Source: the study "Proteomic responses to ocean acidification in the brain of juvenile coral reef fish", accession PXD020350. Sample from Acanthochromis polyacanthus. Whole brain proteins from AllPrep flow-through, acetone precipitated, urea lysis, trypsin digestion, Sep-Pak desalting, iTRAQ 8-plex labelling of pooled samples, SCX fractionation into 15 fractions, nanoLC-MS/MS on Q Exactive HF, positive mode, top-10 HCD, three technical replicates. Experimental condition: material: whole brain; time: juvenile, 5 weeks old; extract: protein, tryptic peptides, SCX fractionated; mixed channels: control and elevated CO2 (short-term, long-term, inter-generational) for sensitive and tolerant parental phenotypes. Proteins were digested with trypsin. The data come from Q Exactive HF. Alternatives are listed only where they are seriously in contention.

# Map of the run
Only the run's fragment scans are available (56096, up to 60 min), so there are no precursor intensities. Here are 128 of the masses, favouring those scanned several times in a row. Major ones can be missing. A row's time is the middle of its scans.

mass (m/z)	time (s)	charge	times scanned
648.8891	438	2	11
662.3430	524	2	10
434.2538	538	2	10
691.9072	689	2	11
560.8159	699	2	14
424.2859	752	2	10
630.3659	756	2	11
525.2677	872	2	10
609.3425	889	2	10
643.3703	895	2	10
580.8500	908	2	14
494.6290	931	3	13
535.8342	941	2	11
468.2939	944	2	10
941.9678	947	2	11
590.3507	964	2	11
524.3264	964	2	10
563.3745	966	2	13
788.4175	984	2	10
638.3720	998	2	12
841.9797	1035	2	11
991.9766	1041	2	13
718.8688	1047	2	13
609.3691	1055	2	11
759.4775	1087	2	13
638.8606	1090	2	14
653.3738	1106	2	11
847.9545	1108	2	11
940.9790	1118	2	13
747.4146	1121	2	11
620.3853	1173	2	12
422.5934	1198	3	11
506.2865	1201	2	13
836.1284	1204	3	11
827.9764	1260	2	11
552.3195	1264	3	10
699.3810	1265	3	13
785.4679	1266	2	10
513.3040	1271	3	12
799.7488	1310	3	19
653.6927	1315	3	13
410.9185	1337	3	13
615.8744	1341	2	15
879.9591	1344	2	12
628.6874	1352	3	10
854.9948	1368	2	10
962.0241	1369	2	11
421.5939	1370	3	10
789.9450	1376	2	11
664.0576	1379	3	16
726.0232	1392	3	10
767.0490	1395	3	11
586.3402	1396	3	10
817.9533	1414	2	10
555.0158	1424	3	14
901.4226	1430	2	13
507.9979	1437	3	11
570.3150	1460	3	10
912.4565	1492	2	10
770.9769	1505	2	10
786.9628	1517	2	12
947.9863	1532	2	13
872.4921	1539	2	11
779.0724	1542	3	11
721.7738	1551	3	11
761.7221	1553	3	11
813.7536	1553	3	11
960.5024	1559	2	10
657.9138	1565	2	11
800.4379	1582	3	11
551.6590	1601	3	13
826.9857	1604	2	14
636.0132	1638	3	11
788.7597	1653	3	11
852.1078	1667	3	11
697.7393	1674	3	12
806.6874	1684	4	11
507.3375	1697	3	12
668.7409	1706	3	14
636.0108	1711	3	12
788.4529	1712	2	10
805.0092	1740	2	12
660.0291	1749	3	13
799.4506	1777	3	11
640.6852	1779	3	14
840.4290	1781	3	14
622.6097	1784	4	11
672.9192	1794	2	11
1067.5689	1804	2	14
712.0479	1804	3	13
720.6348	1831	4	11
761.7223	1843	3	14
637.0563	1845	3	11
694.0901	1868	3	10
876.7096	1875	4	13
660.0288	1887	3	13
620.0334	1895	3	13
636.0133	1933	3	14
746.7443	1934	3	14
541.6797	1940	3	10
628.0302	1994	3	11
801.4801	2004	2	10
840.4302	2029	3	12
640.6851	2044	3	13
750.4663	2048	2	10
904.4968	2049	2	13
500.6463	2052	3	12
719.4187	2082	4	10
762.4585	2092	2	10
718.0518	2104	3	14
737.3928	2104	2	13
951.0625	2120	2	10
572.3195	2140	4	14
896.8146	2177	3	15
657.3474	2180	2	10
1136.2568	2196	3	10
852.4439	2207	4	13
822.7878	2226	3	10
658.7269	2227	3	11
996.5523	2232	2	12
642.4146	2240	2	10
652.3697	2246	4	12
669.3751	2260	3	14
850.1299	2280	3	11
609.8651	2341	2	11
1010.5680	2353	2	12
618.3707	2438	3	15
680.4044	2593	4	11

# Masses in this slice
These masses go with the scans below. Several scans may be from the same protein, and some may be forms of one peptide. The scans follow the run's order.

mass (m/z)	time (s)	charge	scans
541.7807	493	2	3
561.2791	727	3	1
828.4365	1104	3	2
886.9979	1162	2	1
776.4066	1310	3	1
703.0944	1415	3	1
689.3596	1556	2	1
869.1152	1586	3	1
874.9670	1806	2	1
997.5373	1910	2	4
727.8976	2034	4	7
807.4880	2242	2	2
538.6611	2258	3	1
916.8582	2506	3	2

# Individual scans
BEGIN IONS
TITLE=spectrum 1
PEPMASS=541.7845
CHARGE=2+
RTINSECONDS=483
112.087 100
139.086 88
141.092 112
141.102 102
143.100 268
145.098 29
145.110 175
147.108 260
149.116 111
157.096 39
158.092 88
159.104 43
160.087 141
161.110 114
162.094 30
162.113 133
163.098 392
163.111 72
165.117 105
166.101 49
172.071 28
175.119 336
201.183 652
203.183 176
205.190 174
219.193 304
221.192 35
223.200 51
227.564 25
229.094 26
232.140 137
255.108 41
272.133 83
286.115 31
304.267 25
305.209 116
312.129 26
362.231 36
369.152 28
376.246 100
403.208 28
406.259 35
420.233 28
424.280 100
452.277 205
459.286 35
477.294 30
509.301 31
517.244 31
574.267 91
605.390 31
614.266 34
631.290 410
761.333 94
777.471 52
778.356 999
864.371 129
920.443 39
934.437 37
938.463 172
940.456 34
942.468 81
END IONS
Proposed sequence: (+304.21)-FGGGGGGNR
Reliability: 0.99
Close rivals: none
From: RNA helicase (A0A3Q1FH82)
What each peak is: 175.119 = y1 | 403.208 = y4 | 517.244 = y6 | 574.267 = y7 | 631.290 = y8 | 452.277 = b1 | 509.301 = b2 | 158.092 = y1-NH3 | 272.133 = y2-NH3 | 614.266 = y8-NH3 | 424.280 = a1 | 112.087 = R-NH3 immonium | 305.209 = cleaved tag

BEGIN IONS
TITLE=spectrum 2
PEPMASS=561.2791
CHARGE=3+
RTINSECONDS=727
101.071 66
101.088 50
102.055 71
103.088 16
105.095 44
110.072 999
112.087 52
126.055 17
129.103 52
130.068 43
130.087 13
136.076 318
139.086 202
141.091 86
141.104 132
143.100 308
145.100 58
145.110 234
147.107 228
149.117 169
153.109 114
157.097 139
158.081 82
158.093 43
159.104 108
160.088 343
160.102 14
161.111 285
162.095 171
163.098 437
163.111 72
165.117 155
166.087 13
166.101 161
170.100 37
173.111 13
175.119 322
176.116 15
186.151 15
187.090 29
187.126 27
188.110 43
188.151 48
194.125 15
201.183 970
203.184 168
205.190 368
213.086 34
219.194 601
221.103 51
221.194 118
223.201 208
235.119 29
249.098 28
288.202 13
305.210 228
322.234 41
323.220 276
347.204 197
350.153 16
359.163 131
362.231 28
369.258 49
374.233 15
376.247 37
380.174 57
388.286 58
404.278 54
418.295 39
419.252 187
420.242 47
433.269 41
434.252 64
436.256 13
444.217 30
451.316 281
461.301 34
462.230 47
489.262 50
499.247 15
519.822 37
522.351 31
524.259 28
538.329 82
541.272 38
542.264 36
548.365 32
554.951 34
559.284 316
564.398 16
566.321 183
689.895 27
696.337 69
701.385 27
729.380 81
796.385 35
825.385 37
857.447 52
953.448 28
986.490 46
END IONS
Proposed sequence: (+304.21)-NFYQEHPDATR
Reliability: 0.99
Close rivals: none
From: RNA helicase (A0A3Q1FH82)
What each peak is: 175.119 = y1 | 347.204 = y3 | 462.230 = y4 | 559.284 = y5 | 696.337 = y6 | 825.385 = y7 | 953.448 = y8 | 419.252 = b1 | 566.321 = b2 | 729.380 = b3 | 857.447 = b4 | 986.490 = b5 | 158.093 = y1-NH3 | 444.217 = y4-H2O | 541.272 = y5-H2O | 542.264 = y5-NH3 | 538.329 = a2 | 701.385 = a3 | 101.071 = Q immonium | 102.055 = E immonium | 110.072 = H immonium | 112.087 = R-NH3 immonium | 136.076 = Y immonium | 305.210 = cleaved tag

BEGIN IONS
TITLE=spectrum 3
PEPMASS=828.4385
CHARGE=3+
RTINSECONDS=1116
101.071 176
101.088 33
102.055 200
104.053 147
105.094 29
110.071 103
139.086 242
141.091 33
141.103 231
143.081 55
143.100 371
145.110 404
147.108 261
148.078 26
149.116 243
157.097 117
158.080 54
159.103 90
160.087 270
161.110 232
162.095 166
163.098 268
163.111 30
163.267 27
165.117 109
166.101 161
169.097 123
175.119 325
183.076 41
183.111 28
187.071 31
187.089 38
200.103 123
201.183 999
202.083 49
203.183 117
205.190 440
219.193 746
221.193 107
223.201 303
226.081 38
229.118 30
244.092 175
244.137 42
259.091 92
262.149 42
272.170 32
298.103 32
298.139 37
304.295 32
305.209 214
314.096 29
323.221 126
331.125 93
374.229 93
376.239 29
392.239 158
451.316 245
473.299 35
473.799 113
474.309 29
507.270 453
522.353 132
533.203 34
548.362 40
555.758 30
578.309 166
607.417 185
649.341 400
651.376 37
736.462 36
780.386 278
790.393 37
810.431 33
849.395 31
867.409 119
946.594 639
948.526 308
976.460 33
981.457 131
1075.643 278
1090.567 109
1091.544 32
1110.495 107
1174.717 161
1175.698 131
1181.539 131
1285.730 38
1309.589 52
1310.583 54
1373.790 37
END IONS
Proposed sequence: (+304.21)-SDAAMSNEAQVEPLEK(+304.21)R
Reliability: 0.99
Close rivals: none
From: 5'-nucleotidase domain-containing protein 1 (A0A3Q1GI21)
What each peak is: 175.119 = y1 | 607.417 = y2 | 736.462 = y3 | 946.594 = y5 | 473.799 = y5++ | 1075.643 = y6 | 1174.717 = y7 | 1373.790 = y9 | 392.239 = b1 | 507.270 = b2 | 578.309 = b3 | 649.341 = b4 | 780.386 = b5 | 867.409 = b6 | 981.457 = b7 | 1110.495 = b8 | 1181.539 = b9 | 1309.589 = b10 | 1285.730 = y8-NH3 | 849.395 = b6-H2O | 331.125 = internal SNE | 101.071 = Q immonium | 102.055 = E immonium | 104.053 = M immonium | 305.209 = cleaved tag | 1310.583 = b10 iso1

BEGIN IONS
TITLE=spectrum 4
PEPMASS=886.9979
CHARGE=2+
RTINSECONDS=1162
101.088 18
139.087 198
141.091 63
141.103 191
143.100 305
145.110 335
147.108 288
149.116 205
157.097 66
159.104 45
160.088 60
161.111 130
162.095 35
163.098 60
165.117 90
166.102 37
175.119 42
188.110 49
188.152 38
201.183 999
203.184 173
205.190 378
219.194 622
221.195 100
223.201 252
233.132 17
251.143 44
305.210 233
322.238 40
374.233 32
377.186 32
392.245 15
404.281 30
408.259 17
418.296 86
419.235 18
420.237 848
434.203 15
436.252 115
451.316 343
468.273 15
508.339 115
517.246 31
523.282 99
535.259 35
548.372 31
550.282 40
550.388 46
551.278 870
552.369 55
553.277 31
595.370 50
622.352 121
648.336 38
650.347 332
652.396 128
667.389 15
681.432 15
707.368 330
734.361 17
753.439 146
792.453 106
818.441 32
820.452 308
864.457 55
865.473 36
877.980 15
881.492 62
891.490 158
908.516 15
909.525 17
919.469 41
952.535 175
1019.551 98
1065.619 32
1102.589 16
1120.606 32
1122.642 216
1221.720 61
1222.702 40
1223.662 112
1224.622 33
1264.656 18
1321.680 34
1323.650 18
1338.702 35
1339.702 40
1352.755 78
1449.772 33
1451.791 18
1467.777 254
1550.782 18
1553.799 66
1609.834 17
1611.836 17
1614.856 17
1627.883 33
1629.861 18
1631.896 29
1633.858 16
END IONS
Proposed sequence: (+304.21)-DMVGIAQTGSGK(+304.21) at M+1
Reliability: 0.99
Close rivals: none
From: RNA helicase (A0A3Q1FH82)
What each peak is: 451.316 = y1 | 508.339 = y2 | 595.370 = y3 | 652.396 = y4 | 753.439 = y5 | 881.492 = y6 | 952.535 = y7 | 1065.619 = y8 | 1122.642 = y9 | 1221.720 = y10 | 1352.755 = y11 | 420.237 = b1 | 551.278 = b2 | 650.347 = b3 | 707.368 = b4 | 820.452 = b5 | 891.490 = b6 | 1019.551 = b7 | 1120.606 = b8 | 1264.656 = b10 | 1321.680 = b11 | 864.457 = y6-NH3 | 1102.589 = b8-H2O | 392.245 = a1 | 523.282 = a2 | 622.352 = a3 | 792.453 = a5 | 877.980 = p-NH3++ | 157.097 = internal VG | 305.210 = cleaved tag

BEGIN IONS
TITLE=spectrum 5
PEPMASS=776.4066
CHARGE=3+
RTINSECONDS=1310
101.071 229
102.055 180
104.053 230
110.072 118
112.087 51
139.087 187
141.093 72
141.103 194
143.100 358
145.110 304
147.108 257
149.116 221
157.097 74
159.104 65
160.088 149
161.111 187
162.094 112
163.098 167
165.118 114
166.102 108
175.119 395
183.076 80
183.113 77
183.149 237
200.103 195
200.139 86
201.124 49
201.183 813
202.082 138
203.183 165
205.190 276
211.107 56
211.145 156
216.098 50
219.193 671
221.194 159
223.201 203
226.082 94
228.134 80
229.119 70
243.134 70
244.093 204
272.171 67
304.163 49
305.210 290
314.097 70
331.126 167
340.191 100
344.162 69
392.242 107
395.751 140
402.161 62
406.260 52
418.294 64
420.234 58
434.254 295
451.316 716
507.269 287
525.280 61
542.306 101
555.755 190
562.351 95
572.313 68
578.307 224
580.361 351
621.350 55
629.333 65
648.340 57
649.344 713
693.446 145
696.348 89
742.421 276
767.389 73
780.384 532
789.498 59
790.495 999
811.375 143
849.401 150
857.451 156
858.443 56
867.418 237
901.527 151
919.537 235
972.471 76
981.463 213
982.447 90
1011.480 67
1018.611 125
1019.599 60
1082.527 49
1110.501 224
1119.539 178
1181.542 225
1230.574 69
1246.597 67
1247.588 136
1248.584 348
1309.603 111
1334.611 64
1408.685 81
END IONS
Compared with scan 3, this peptide measures about 156.10 Da lighter. The peaks in common include that scan's b3, b4, b5, b6, b7, b8, b9 and b10. Moved by the same mass, divided by the ion's charge: scan 3's y2 to 451.316 (y1 here), y3 to 580.361 (y2 here), y5 to 790.495 (y4 here), y5++ to 395.751 (y4++ here), y6 to 919.537 (y5 here).
Proposed sequence: (+304.21)-SDAAMSNEAQVEPLEK(+304.21)
Reliability: 0.99
Close rivals: none
From: 5'-nucleotidase domain-containing protein 1 (A0A3Q1GI21)
What each peak is: 451.316 = y1 | 580.361 = y2 | 693.446 = y3 | 790.495 = y4 | 395.751 = y4++ | 919.537 = y5 | 1018.611 = y6 | 392.242 = b1 | 507.269 = b2 | 578.307 = b3 | 649.344 = b4 | 780.384 = b5 | 867.418 = b6 | 981.463 = b7 | 1110.501 = b8 | 1181.542 = b9 | 1309.603 = b10 | 562.351 = y2-H2O | 901.527 = y5-H2O | 849.401 = b6-H2O | 621.350 = a4 | 331.126 = internal SNE | 402.161 = internal SNEA | 101.071 = Q immonium | 102.055 = E immonium | 104.053 = M immonium | 305.210 = cleaved tag
Likely co-fragmented peptide: (+304.21)-EFDDLSPAAQR (2+), giving 175.119 = y1 | 542.306 = y5 | 629.333 = y6 | 696.348 = b3 | 742.421 = y7 | 811.375 = b4 | 857.451 = y8 | 972.471 = y9 | 1119.539 = y10

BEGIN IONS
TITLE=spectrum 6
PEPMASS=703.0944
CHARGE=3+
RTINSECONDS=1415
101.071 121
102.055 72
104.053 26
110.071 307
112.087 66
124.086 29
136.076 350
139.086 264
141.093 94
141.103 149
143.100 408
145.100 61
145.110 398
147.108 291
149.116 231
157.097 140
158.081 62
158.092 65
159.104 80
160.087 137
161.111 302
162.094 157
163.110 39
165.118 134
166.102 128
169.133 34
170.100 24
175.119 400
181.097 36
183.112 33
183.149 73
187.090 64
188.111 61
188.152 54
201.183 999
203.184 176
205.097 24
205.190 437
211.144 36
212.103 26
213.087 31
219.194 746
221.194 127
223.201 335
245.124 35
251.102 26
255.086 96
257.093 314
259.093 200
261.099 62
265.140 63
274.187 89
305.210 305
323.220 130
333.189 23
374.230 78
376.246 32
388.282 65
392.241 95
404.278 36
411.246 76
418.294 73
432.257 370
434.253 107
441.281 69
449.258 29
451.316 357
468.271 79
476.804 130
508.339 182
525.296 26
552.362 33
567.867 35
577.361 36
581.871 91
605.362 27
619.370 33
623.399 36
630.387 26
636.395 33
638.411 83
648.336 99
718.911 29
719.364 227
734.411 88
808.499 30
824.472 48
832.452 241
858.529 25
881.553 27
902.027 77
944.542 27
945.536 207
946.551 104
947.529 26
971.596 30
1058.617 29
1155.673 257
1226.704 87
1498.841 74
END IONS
Proposed sequence: (+304.21)-SGK(+304.21)APILIATDVASR
Reliability: 0.99
Close rivals: none
From: a variant or close relative of RNA helicase (A0A3Q1FH82)
What each peak is: 175.119 = y1 | 333.189 = y3 | 432.257 = y4 | 648.336 = y6 | 719.364 = y7 | 832.452 = y8 | 945.536 = y9 | 1058.617 = y10 | 1155.673 = y11 | 1226.704 = y12 | 858.529 = y14++ | 392.241 = b1 | 449.258 = b2 | 881.553 = b3 | 441.281 = b3++ | 476.804 = b4++ | 581.871 = b6++ | 638.411 = b7++ | 158.092 = y1-NH3 | 245.124 = y2-NH3 | 265.140 = y5-H2O++ | 112.087 = R-NH3 immonium | 305.210 = cleaved tag

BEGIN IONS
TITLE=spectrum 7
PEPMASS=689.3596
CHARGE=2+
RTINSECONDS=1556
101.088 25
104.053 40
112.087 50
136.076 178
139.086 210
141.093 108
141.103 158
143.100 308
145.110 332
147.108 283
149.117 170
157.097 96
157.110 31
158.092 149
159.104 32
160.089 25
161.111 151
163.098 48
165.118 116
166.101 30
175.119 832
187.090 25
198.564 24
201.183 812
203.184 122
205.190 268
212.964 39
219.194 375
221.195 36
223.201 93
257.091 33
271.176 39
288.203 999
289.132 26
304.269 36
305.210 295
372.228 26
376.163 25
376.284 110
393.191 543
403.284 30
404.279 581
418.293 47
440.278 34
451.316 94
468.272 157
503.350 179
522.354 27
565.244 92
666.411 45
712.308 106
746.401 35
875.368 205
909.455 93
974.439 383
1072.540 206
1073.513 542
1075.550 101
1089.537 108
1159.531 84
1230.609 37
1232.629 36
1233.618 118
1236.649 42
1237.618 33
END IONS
Proposed sequence: (+304.21)-VVYFGDSMR
Reliability: 0.99
Close rivals: none
From: 5'-nucleotidase domain-containing protein 1 (A0A3Q1GI21)
What each peak is: 175.119 = y1 | 393.191 = y3 | 565.244 = y5 | 712.308 = y6 | 875.368 = y7 | 974.439 = y8 | 404.279 = b1 | 503.350 = b2 | 666.411 = b3 | 157.110 = y1-H2O | 158.092 = y1-NH3 | 289.132 = y2-NH3 | 376.163 = y3-NH3 | 376.284 = a1 | 104.053 = M immonium | 112.087 = R-NH3 immonium | 136.076 = Y immonium | 305.210 = cleaved tag

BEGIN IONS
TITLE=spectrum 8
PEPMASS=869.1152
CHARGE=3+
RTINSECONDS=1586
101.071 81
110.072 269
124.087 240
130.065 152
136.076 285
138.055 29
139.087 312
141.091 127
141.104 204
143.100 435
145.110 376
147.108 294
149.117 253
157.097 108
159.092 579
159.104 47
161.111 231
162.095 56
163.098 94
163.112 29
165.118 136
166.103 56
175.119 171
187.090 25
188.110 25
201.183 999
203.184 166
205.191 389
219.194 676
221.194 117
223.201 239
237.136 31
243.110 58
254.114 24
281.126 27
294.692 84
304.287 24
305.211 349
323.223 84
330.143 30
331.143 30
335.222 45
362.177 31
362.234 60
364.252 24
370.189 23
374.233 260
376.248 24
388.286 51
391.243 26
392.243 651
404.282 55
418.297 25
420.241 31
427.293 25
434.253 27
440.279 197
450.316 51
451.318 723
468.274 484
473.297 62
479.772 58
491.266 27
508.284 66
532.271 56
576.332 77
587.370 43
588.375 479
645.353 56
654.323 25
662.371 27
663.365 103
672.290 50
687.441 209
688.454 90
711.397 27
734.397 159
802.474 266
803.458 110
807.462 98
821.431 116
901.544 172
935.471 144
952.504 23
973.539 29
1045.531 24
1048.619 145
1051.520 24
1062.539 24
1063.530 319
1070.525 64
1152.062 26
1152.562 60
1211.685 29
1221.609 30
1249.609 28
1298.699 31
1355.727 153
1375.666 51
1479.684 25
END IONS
Proposed sequence: (+304.21)-SPSSASNQWGSYFVDVHK(+304.21) at M+1
Reliability: 0.99
Close rivals: none
From: 5'-nucleotidase domain-containing protein 1 (A0A3Q1GI21)
What each peak is: 451.318 = y1 | 588.375 = y2 | 294.692 = y2++ | 687.441 = y3 | 802.474 = y4 | 901.544 = y5 | 1048.619 = y6 | 1211.685 = y7 | 1298.699 = y8 | 1355.727 = y9 | 392.243 = b1 | 576.332 = b3 | 663.365 = b4 | 734.397 = b5 | 821.431 = b6 | 935.471 = b7 | 1063.530 = b8 | 1249.609 = b9 | 645.353 = b4-H2O | 1045.531 = b8-H2O | 1375.666 = b11-H2O | 364.252 = a1 | 1221.609 = a9 | 330.143 = internal SNQ | 101.071 = Q immonium | 110.072 = H immonium | 136.076 = Y immonium | 159.092 = W immonium | 305.211 = cleaved tag

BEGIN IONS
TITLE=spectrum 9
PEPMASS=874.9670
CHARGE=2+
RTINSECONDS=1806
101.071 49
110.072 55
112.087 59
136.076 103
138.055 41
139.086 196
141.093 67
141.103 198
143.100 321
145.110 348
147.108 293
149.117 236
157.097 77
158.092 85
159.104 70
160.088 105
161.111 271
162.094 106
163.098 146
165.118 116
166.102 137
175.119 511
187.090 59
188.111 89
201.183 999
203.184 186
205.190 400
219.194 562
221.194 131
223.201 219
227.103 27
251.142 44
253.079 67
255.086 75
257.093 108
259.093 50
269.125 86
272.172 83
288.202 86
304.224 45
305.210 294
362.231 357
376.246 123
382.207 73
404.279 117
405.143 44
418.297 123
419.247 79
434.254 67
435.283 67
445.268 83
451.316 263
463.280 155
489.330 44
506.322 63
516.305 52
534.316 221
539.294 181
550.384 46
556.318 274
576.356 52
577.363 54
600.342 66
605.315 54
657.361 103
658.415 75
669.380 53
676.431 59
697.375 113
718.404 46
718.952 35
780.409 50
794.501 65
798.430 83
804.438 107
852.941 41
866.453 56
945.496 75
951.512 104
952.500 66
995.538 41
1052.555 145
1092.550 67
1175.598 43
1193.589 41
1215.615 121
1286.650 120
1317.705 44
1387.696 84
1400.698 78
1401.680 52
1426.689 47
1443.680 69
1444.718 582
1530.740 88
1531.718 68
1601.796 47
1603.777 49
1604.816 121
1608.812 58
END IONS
Proposed sequence: (+304.21)-GTAYTFFTPGNLR
Reliability: 0.99
Close rivals: none
From: a variant or close relative of RNA helicase (A0A3Q1FH82)
What each peak is: 175.119 = y1 | 288.202 = y2 | 556.318 = y5 | 657.361 = y6 | 804.438 = y7 | 951.512 = y8 | 1052.555 = y9 | 1215.615 = y10 | 1286.650 = y11 | 1387.696 = y12 | 362.231 = b1 | 463.280 = b2 | 534.316 = b3 | 697.375 = b4 | 798.430 = b5 | 945.496 = b6 | 1092.550 = b7 | 158.092 = y1-NH3 | 539.294 = y5-NH3 | 445.268 = b2-H2O | 516.305 = b3-H2O | 780.409 = b5-H2O | 1175.598 = b8-H2O | 1444.718 = b11-NH3 | 435.283 = a2 | 506.322 = a3 | 866.453 = p-NH3++ | 269.125 = internal PGN | 382.207 = internal PGNL | 112.087 = R-NH3 immonium | 136.076 = Y immonium | 305.210 = cleaved tag

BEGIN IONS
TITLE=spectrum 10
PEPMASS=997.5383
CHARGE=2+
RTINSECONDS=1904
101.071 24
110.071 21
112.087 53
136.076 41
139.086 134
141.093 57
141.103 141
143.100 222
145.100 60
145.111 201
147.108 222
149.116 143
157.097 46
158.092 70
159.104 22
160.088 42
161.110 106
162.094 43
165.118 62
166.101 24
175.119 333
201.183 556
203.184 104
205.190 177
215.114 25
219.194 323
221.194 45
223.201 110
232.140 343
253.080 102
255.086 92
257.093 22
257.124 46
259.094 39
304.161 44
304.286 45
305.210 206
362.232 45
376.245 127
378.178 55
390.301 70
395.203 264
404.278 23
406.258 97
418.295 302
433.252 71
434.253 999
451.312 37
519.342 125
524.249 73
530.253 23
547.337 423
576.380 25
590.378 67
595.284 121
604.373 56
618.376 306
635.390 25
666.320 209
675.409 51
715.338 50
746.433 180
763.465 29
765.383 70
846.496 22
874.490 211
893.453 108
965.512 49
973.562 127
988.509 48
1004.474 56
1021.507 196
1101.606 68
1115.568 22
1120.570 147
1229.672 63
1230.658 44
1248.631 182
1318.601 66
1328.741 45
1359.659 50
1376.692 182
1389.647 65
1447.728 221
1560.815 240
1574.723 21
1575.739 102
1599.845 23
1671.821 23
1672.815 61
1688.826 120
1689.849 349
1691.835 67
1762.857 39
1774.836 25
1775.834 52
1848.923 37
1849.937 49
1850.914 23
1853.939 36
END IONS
Proposed sequence: (+304.21)-ELAQQVQQVAAEYGR
Reliability: 0.90
Close rivals: none
From: RNA helicase (A0A3Q1FH82)
What each peak is: 175.119 = y1 | 232.140 = y2 | 395.203 = y3 | 524.249 = y4 | 595.284 = y5 | 666.320 = y6 | 765.383 = y7 | 893.453 = y8 | 1021.507 = y9 | 1120.570 = y10 | 1248.631 = y11 | 1376.692 = y12 | 1447.728 = y13 | 1560.815 = y14 | 434.253 = b1 | 547.337 = b2 | 618.376 = b3 | 746.433 = b4 | 874.490 = b5 | 973.562 = b6 | 1101.606 = b7 | 1229.672 = b8 | 1328.741 = b9 | 1599.845 = b12 | 158.092 = y1-NH3 | 215.114 = y2-NH3 | 378.178 = y3-NH3 | 1004.474 = y9-NH3 | 1359.659 = y12-NH3 | 406.258 = a1 | 519.342 = a2 | 590.378 = a3 | 846.496 = a5 | 257.124 = internal QQ | 101.071 = Q immonium | 112.087 = R-NH3 immonium | 136.076 = Y immonium | 305.210 = cleaved tag

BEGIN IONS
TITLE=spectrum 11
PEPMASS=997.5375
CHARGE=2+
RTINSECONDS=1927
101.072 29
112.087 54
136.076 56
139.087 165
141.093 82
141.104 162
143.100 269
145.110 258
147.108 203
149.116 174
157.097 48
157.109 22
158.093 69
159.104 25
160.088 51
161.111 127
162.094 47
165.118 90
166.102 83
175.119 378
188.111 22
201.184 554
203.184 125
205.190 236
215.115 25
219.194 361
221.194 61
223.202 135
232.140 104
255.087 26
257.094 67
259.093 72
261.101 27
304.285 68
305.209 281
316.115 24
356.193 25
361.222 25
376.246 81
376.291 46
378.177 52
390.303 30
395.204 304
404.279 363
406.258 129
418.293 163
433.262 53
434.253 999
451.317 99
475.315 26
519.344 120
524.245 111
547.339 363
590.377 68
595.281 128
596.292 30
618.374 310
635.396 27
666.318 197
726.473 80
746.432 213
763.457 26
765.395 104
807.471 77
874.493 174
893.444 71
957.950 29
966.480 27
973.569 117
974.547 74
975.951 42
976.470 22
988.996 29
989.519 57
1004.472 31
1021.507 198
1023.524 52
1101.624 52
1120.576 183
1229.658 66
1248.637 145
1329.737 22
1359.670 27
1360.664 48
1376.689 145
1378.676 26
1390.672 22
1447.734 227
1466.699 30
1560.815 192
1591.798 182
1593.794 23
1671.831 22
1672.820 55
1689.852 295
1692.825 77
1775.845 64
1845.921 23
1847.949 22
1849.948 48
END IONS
Same precursor as scan 10 and at about the same time. Recurring here: that scan's y7, y8, y9, y10, y11, y12, y13 and y14.
Proposed sequence: (+304.21)-ELAQQVQQVAAEYGR
Reliability: 0.99
Close rivals: none
From: RNA helicase (A0A3Q1FH82)
What each peak is: 175.119 = y1 | 232.140 = y2 | 395.204 = y3 | 524.245 = y4 | 595.281 = y5 | 666.318 = y6 | 765.395 = y7 | 893.444 = y8 | 1021.507 = y9 | 1120.576 = y10 | 1248.637 = y11 | 1376.689 = y12 | 1447.734 = y13 | 1560.815 = y14 | 434.253 = b1 | 547.339 = b2 | 618.374 = b3 | 746.432 = b4 | 874.493 = b5 | 973.569 = b6 | 1101.624 = b7 | 1229.658 = b8 | 157.109 = y1-H2O | 158.093 = y1-NH3 | 215.115 = y2-NH3 | 378.177 = y3-NH3 | 1004.472 = y9-NH3 | 1359.670 = y12-NH3 | 406.258 = a1 | 519.344 = a2 | 590.377 = a3 | 356.193 = internal QQV | 101.072 = Q immonium | 112.087 = R-NH3 immonium | 136.076 = Y immonium

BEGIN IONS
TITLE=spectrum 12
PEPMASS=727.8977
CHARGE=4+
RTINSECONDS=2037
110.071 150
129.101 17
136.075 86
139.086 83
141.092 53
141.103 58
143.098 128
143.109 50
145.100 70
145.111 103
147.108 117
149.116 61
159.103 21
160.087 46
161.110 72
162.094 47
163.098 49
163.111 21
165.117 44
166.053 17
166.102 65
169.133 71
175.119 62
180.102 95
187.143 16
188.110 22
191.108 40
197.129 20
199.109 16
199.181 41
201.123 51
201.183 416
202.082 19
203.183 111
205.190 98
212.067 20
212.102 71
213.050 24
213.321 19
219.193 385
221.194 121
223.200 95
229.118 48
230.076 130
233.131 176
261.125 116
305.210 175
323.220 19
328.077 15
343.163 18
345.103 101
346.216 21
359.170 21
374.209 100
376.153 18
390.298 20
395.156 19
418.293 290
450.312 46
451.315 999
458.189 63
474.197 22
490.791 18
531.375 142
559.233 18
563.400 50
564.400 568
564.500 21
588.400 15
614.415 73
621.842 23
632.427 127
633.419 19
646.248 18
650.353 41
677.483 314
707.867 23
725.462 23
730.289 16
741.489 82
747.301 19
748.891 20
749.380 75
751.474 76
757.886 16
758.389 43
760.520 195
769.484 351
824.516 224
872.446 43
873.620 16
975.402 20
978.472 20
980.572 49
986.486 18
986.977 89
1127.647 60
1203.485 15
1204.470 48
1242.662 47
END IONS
Proposed sequence: unknown

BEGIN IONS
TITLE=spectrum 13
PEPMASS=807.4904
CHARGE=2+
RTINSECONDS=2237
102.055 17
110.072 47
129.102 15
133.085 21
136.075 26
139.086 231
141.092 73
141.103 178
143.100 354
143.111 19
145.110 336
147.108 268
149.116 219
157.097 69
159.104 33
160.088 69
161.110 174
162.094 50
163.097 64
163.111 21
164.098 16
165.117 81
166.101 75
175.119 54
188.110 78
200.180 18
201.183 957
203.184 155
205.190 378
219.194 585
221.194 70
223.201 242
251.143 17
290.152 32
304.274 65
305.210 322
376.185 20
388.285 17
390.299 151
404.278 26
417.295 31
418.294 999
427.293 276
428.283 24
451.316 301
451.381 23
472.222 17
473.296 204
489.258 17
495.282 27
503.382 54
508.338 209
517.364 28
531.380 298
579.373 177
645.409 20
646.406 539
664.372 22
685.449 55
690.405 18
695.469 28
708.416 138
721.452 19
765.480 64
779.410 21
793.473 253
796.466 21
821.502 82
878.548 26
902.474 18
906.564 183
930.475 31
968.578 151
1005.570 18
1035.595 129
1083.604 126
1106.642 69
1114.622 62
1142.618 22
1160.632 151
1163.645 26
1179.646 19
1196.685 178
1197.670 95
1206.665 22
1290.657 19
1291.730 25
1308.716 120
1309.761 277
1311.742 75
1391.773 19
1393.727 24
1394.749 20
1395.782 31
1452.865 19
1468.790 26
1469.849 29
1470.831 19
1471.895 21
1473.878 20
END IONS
Proposed sequence: (+304.21)-LIDFLEAGK(+304.21)
Reliability: 0.99
Close rivals: none
From: a variant or close relative of RNA helicase (A0A3Q1FH82)
What each peak is: 451.316 = y1 | 508.338 = y2 | 579.373 = y3 | 708.416 = y4 | 821.502 = y5 | 968.578 = y6 | 1083.604 = y7 | 1196.685 = y8 | 418.294 = b1 | 531.380 = b2 | 646.406 = b3 | 793.473 = b4 | 906.564 = b5 | 1035.595 = b6 | 1106.642 = b7 | 1163.645 = b8 | 690.405 = y4-H2O | 1179.646 = y8-NH3 | 390.299 = a1 | 503.382 = a2 | 765.480 = a4 | 376.185 = internal IDF | 102.055 = E immonium | 305.210 = cleaved tag

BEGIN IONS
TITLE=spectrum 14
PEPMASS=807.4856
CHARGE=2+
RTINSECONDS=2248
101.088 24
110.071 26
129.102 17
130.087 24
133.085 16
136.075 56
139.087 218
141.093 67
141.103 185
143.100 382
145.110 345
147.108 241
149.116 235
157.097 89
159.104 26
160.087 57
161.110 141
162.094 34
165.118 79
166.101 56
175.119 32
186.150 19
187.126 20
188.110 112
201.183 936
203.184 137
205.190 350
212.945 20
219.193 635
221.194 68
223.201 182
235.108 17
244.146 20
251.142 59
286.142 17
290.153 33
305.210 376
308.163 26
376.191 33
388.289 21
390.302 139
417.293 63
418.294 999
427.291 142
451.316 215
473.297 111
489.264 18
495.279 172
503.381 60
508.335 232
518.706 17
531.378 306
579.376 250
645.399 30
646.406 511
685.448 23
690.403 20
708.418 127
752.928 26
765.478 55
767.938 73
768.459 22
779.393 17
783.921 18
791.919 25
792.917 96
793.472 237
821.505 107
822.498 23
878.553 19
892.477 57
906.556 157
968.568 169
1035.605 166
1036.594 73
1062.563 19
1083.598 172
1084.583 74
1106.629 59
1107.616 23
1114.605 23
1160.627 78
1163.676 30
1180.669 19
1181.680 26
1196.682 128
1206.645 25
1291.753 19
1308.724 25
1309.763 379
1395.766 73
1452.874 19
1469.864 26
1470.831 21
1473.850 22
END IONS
The same precursor as scan 13 and at about the same time. Shared peaks include scan 13's y1, y2, y3, y4, y5, y6, y7 and y8.
Proposed sequence: (+304.21)-LIDFLEAGK(+304.21)
Reliability: 0.99
Close rivals: none
From: a variant or close relative of RNA helicase (A0A3Q1FH82)
What each peak is: 451.316 = y1 | 508.335 = y2 | 579.376 = y3 | 708.418 = y4 | 821.505 = y5 | 968.568 = y6 | 1083.598 = y7 | 1196.682 = y8 | 418.294 = b1 | 531.378 = b2 | 646.406 = b3 | 793.472 = b4 | 906.556 = b5 | 1035.605 = b6 | 1106.629 = b7 | 690.403 = y4-H2O | 390.302 = a1 | 503.381 = a2 | 765.478 = a4 | 305.210 = cleaved tag

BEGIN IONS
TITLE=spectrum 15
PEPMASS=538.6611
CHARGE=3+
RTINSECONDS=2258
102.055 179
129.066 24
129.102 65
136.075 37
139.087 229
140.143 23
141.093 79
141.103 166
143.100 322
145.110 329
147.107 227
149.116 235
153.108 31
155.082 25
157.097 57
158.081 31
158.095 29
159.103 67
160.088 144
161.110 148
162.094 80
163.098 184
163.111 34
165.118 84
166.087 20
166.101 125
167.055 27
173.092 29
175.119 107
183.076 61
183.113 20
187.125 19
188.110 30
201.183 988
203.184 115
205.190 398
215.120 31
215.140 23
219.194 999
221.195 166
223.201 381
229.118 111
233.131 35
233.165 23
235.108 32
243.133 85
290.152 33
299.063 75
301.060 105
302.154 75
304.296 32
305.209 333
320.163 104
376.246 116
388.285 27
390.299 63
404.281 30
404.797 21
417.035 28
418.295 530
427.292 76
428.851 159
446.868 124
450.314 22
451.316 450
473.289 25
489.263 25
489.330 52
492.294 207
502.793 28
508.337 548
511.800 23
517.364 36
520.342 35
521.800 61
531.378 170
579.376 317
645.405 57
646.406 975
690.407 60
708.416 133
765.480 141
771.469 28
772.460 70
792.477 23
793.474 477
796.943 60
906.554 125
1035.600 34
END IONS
The same neutral mass as scan 13, at another charge and at about the same time. Recurring here: scan 13's b3, b4, b5, b6, y1, y2, y3 and y4.
Proposed sequence: (+304.21)-LIDFLEAGK(+304.21)
Reliability: 0.99
Close rivals: none
From: a variant or close relative of RNA helicase (A0A3Q1FH82)
What each peak is: 451.316 = y1 | 508.337 = y2 | 579.376 = y3 | 708.416 = y4 | 418.295 = b1 | 531.378 = b2 | 646.406 = b3 | 793.474 = b4 | 906.554 = b5 | 1035.600 = b6 | 690.407 = y4-H2O | 390.299 = a1 | 765.480 = a4 | 102.055 = E immonium | 305.209 = cleaved tag

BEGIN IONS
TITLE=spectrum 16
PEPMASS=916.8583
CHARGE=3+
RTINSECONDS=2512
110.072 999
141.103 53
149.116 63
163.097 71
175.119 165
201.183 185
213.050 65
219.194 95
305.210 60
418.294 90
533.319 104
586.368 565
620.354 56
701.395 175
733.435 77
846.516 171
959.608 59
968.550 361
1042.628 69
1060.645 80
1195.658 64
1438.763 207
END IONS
Proposed sequence: not identified

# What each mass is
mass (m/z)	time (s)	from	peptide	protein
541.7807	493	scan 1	(+304.21)-FGGGGGGNR	RNA helicase (A0A3Q1FH82)
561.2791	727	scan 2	(+304.21)-NFYQEHPDATR	RNA helicase (A0A3Q1FH82)
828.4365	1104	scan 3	(+304.21)-SDAAMSNEAQVEPLEK(+304.21)R	5'-nucleotidase domain-containing protein 1 (A0A3Q1GI21)
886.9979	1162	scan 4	(+304.21)-DMVGIAQTGSGK(+304.21) at M+1	RNA helicase (A0A3Q1FH82)
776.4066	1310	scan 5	(+304.21)-SDAAMSNEAQVEPLEK(+304.21)	5'-nucleotidase domain-containing protein 1 (A0A3Q1GI21)
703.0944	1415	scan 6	(+304.21)-SGK(+304.21)APILIATDVASR	a variant or close relative of RNA helicase (A0A3Q1FH82)
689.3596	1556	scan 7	(+304.21)-VVYFGDSMR	5'-nucleotidase domain-containing protein 1 (A0A3Q1GI21)
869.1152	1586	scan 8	(+304.21)-SPSSASNQWGSYFVDVHK(+304.21) at M+1	5'-nucleotidase domain-containing protein 1 (A0A3Q1GI21)
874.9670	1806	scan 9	(+304.21)-GTAYTFFTPGNLR	a variant or close relative of RNA helicase (A0A3Q1FH82)
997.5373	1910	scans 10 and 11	(+304.21)-ELAQQVQQVAAEYGR	RNA helicase (A0A3Q1FH82)
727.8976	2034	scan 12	unlabelled	-
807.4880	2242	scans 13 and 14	(+304.21)-LIDFLEAGK(+304.21)	a variant or close relative of RNA helicase (A0A3Q1FH82)
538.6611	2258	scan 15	(+304.21)-LIDFLEAGK(+304.21)	a variant or close relative of RNA helicase (A0A3Q1FH82)
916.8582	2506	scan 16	unlabelled	-

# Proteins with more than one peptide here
- Scans 1, 2, 4, 6, 9, 10, 11, 13, 14 and 15: 7 peptides of RNA helicase (A0A3Q1FH82) or of its close relatives.
- Scans 3, 5, 7 and 8: 4 peptides of 5'-nucleotidase domain-containing protein 1 (A0A3Q1GI21). These scans cover residues 145-153, 182-198 and 208-225 of its 295 residues.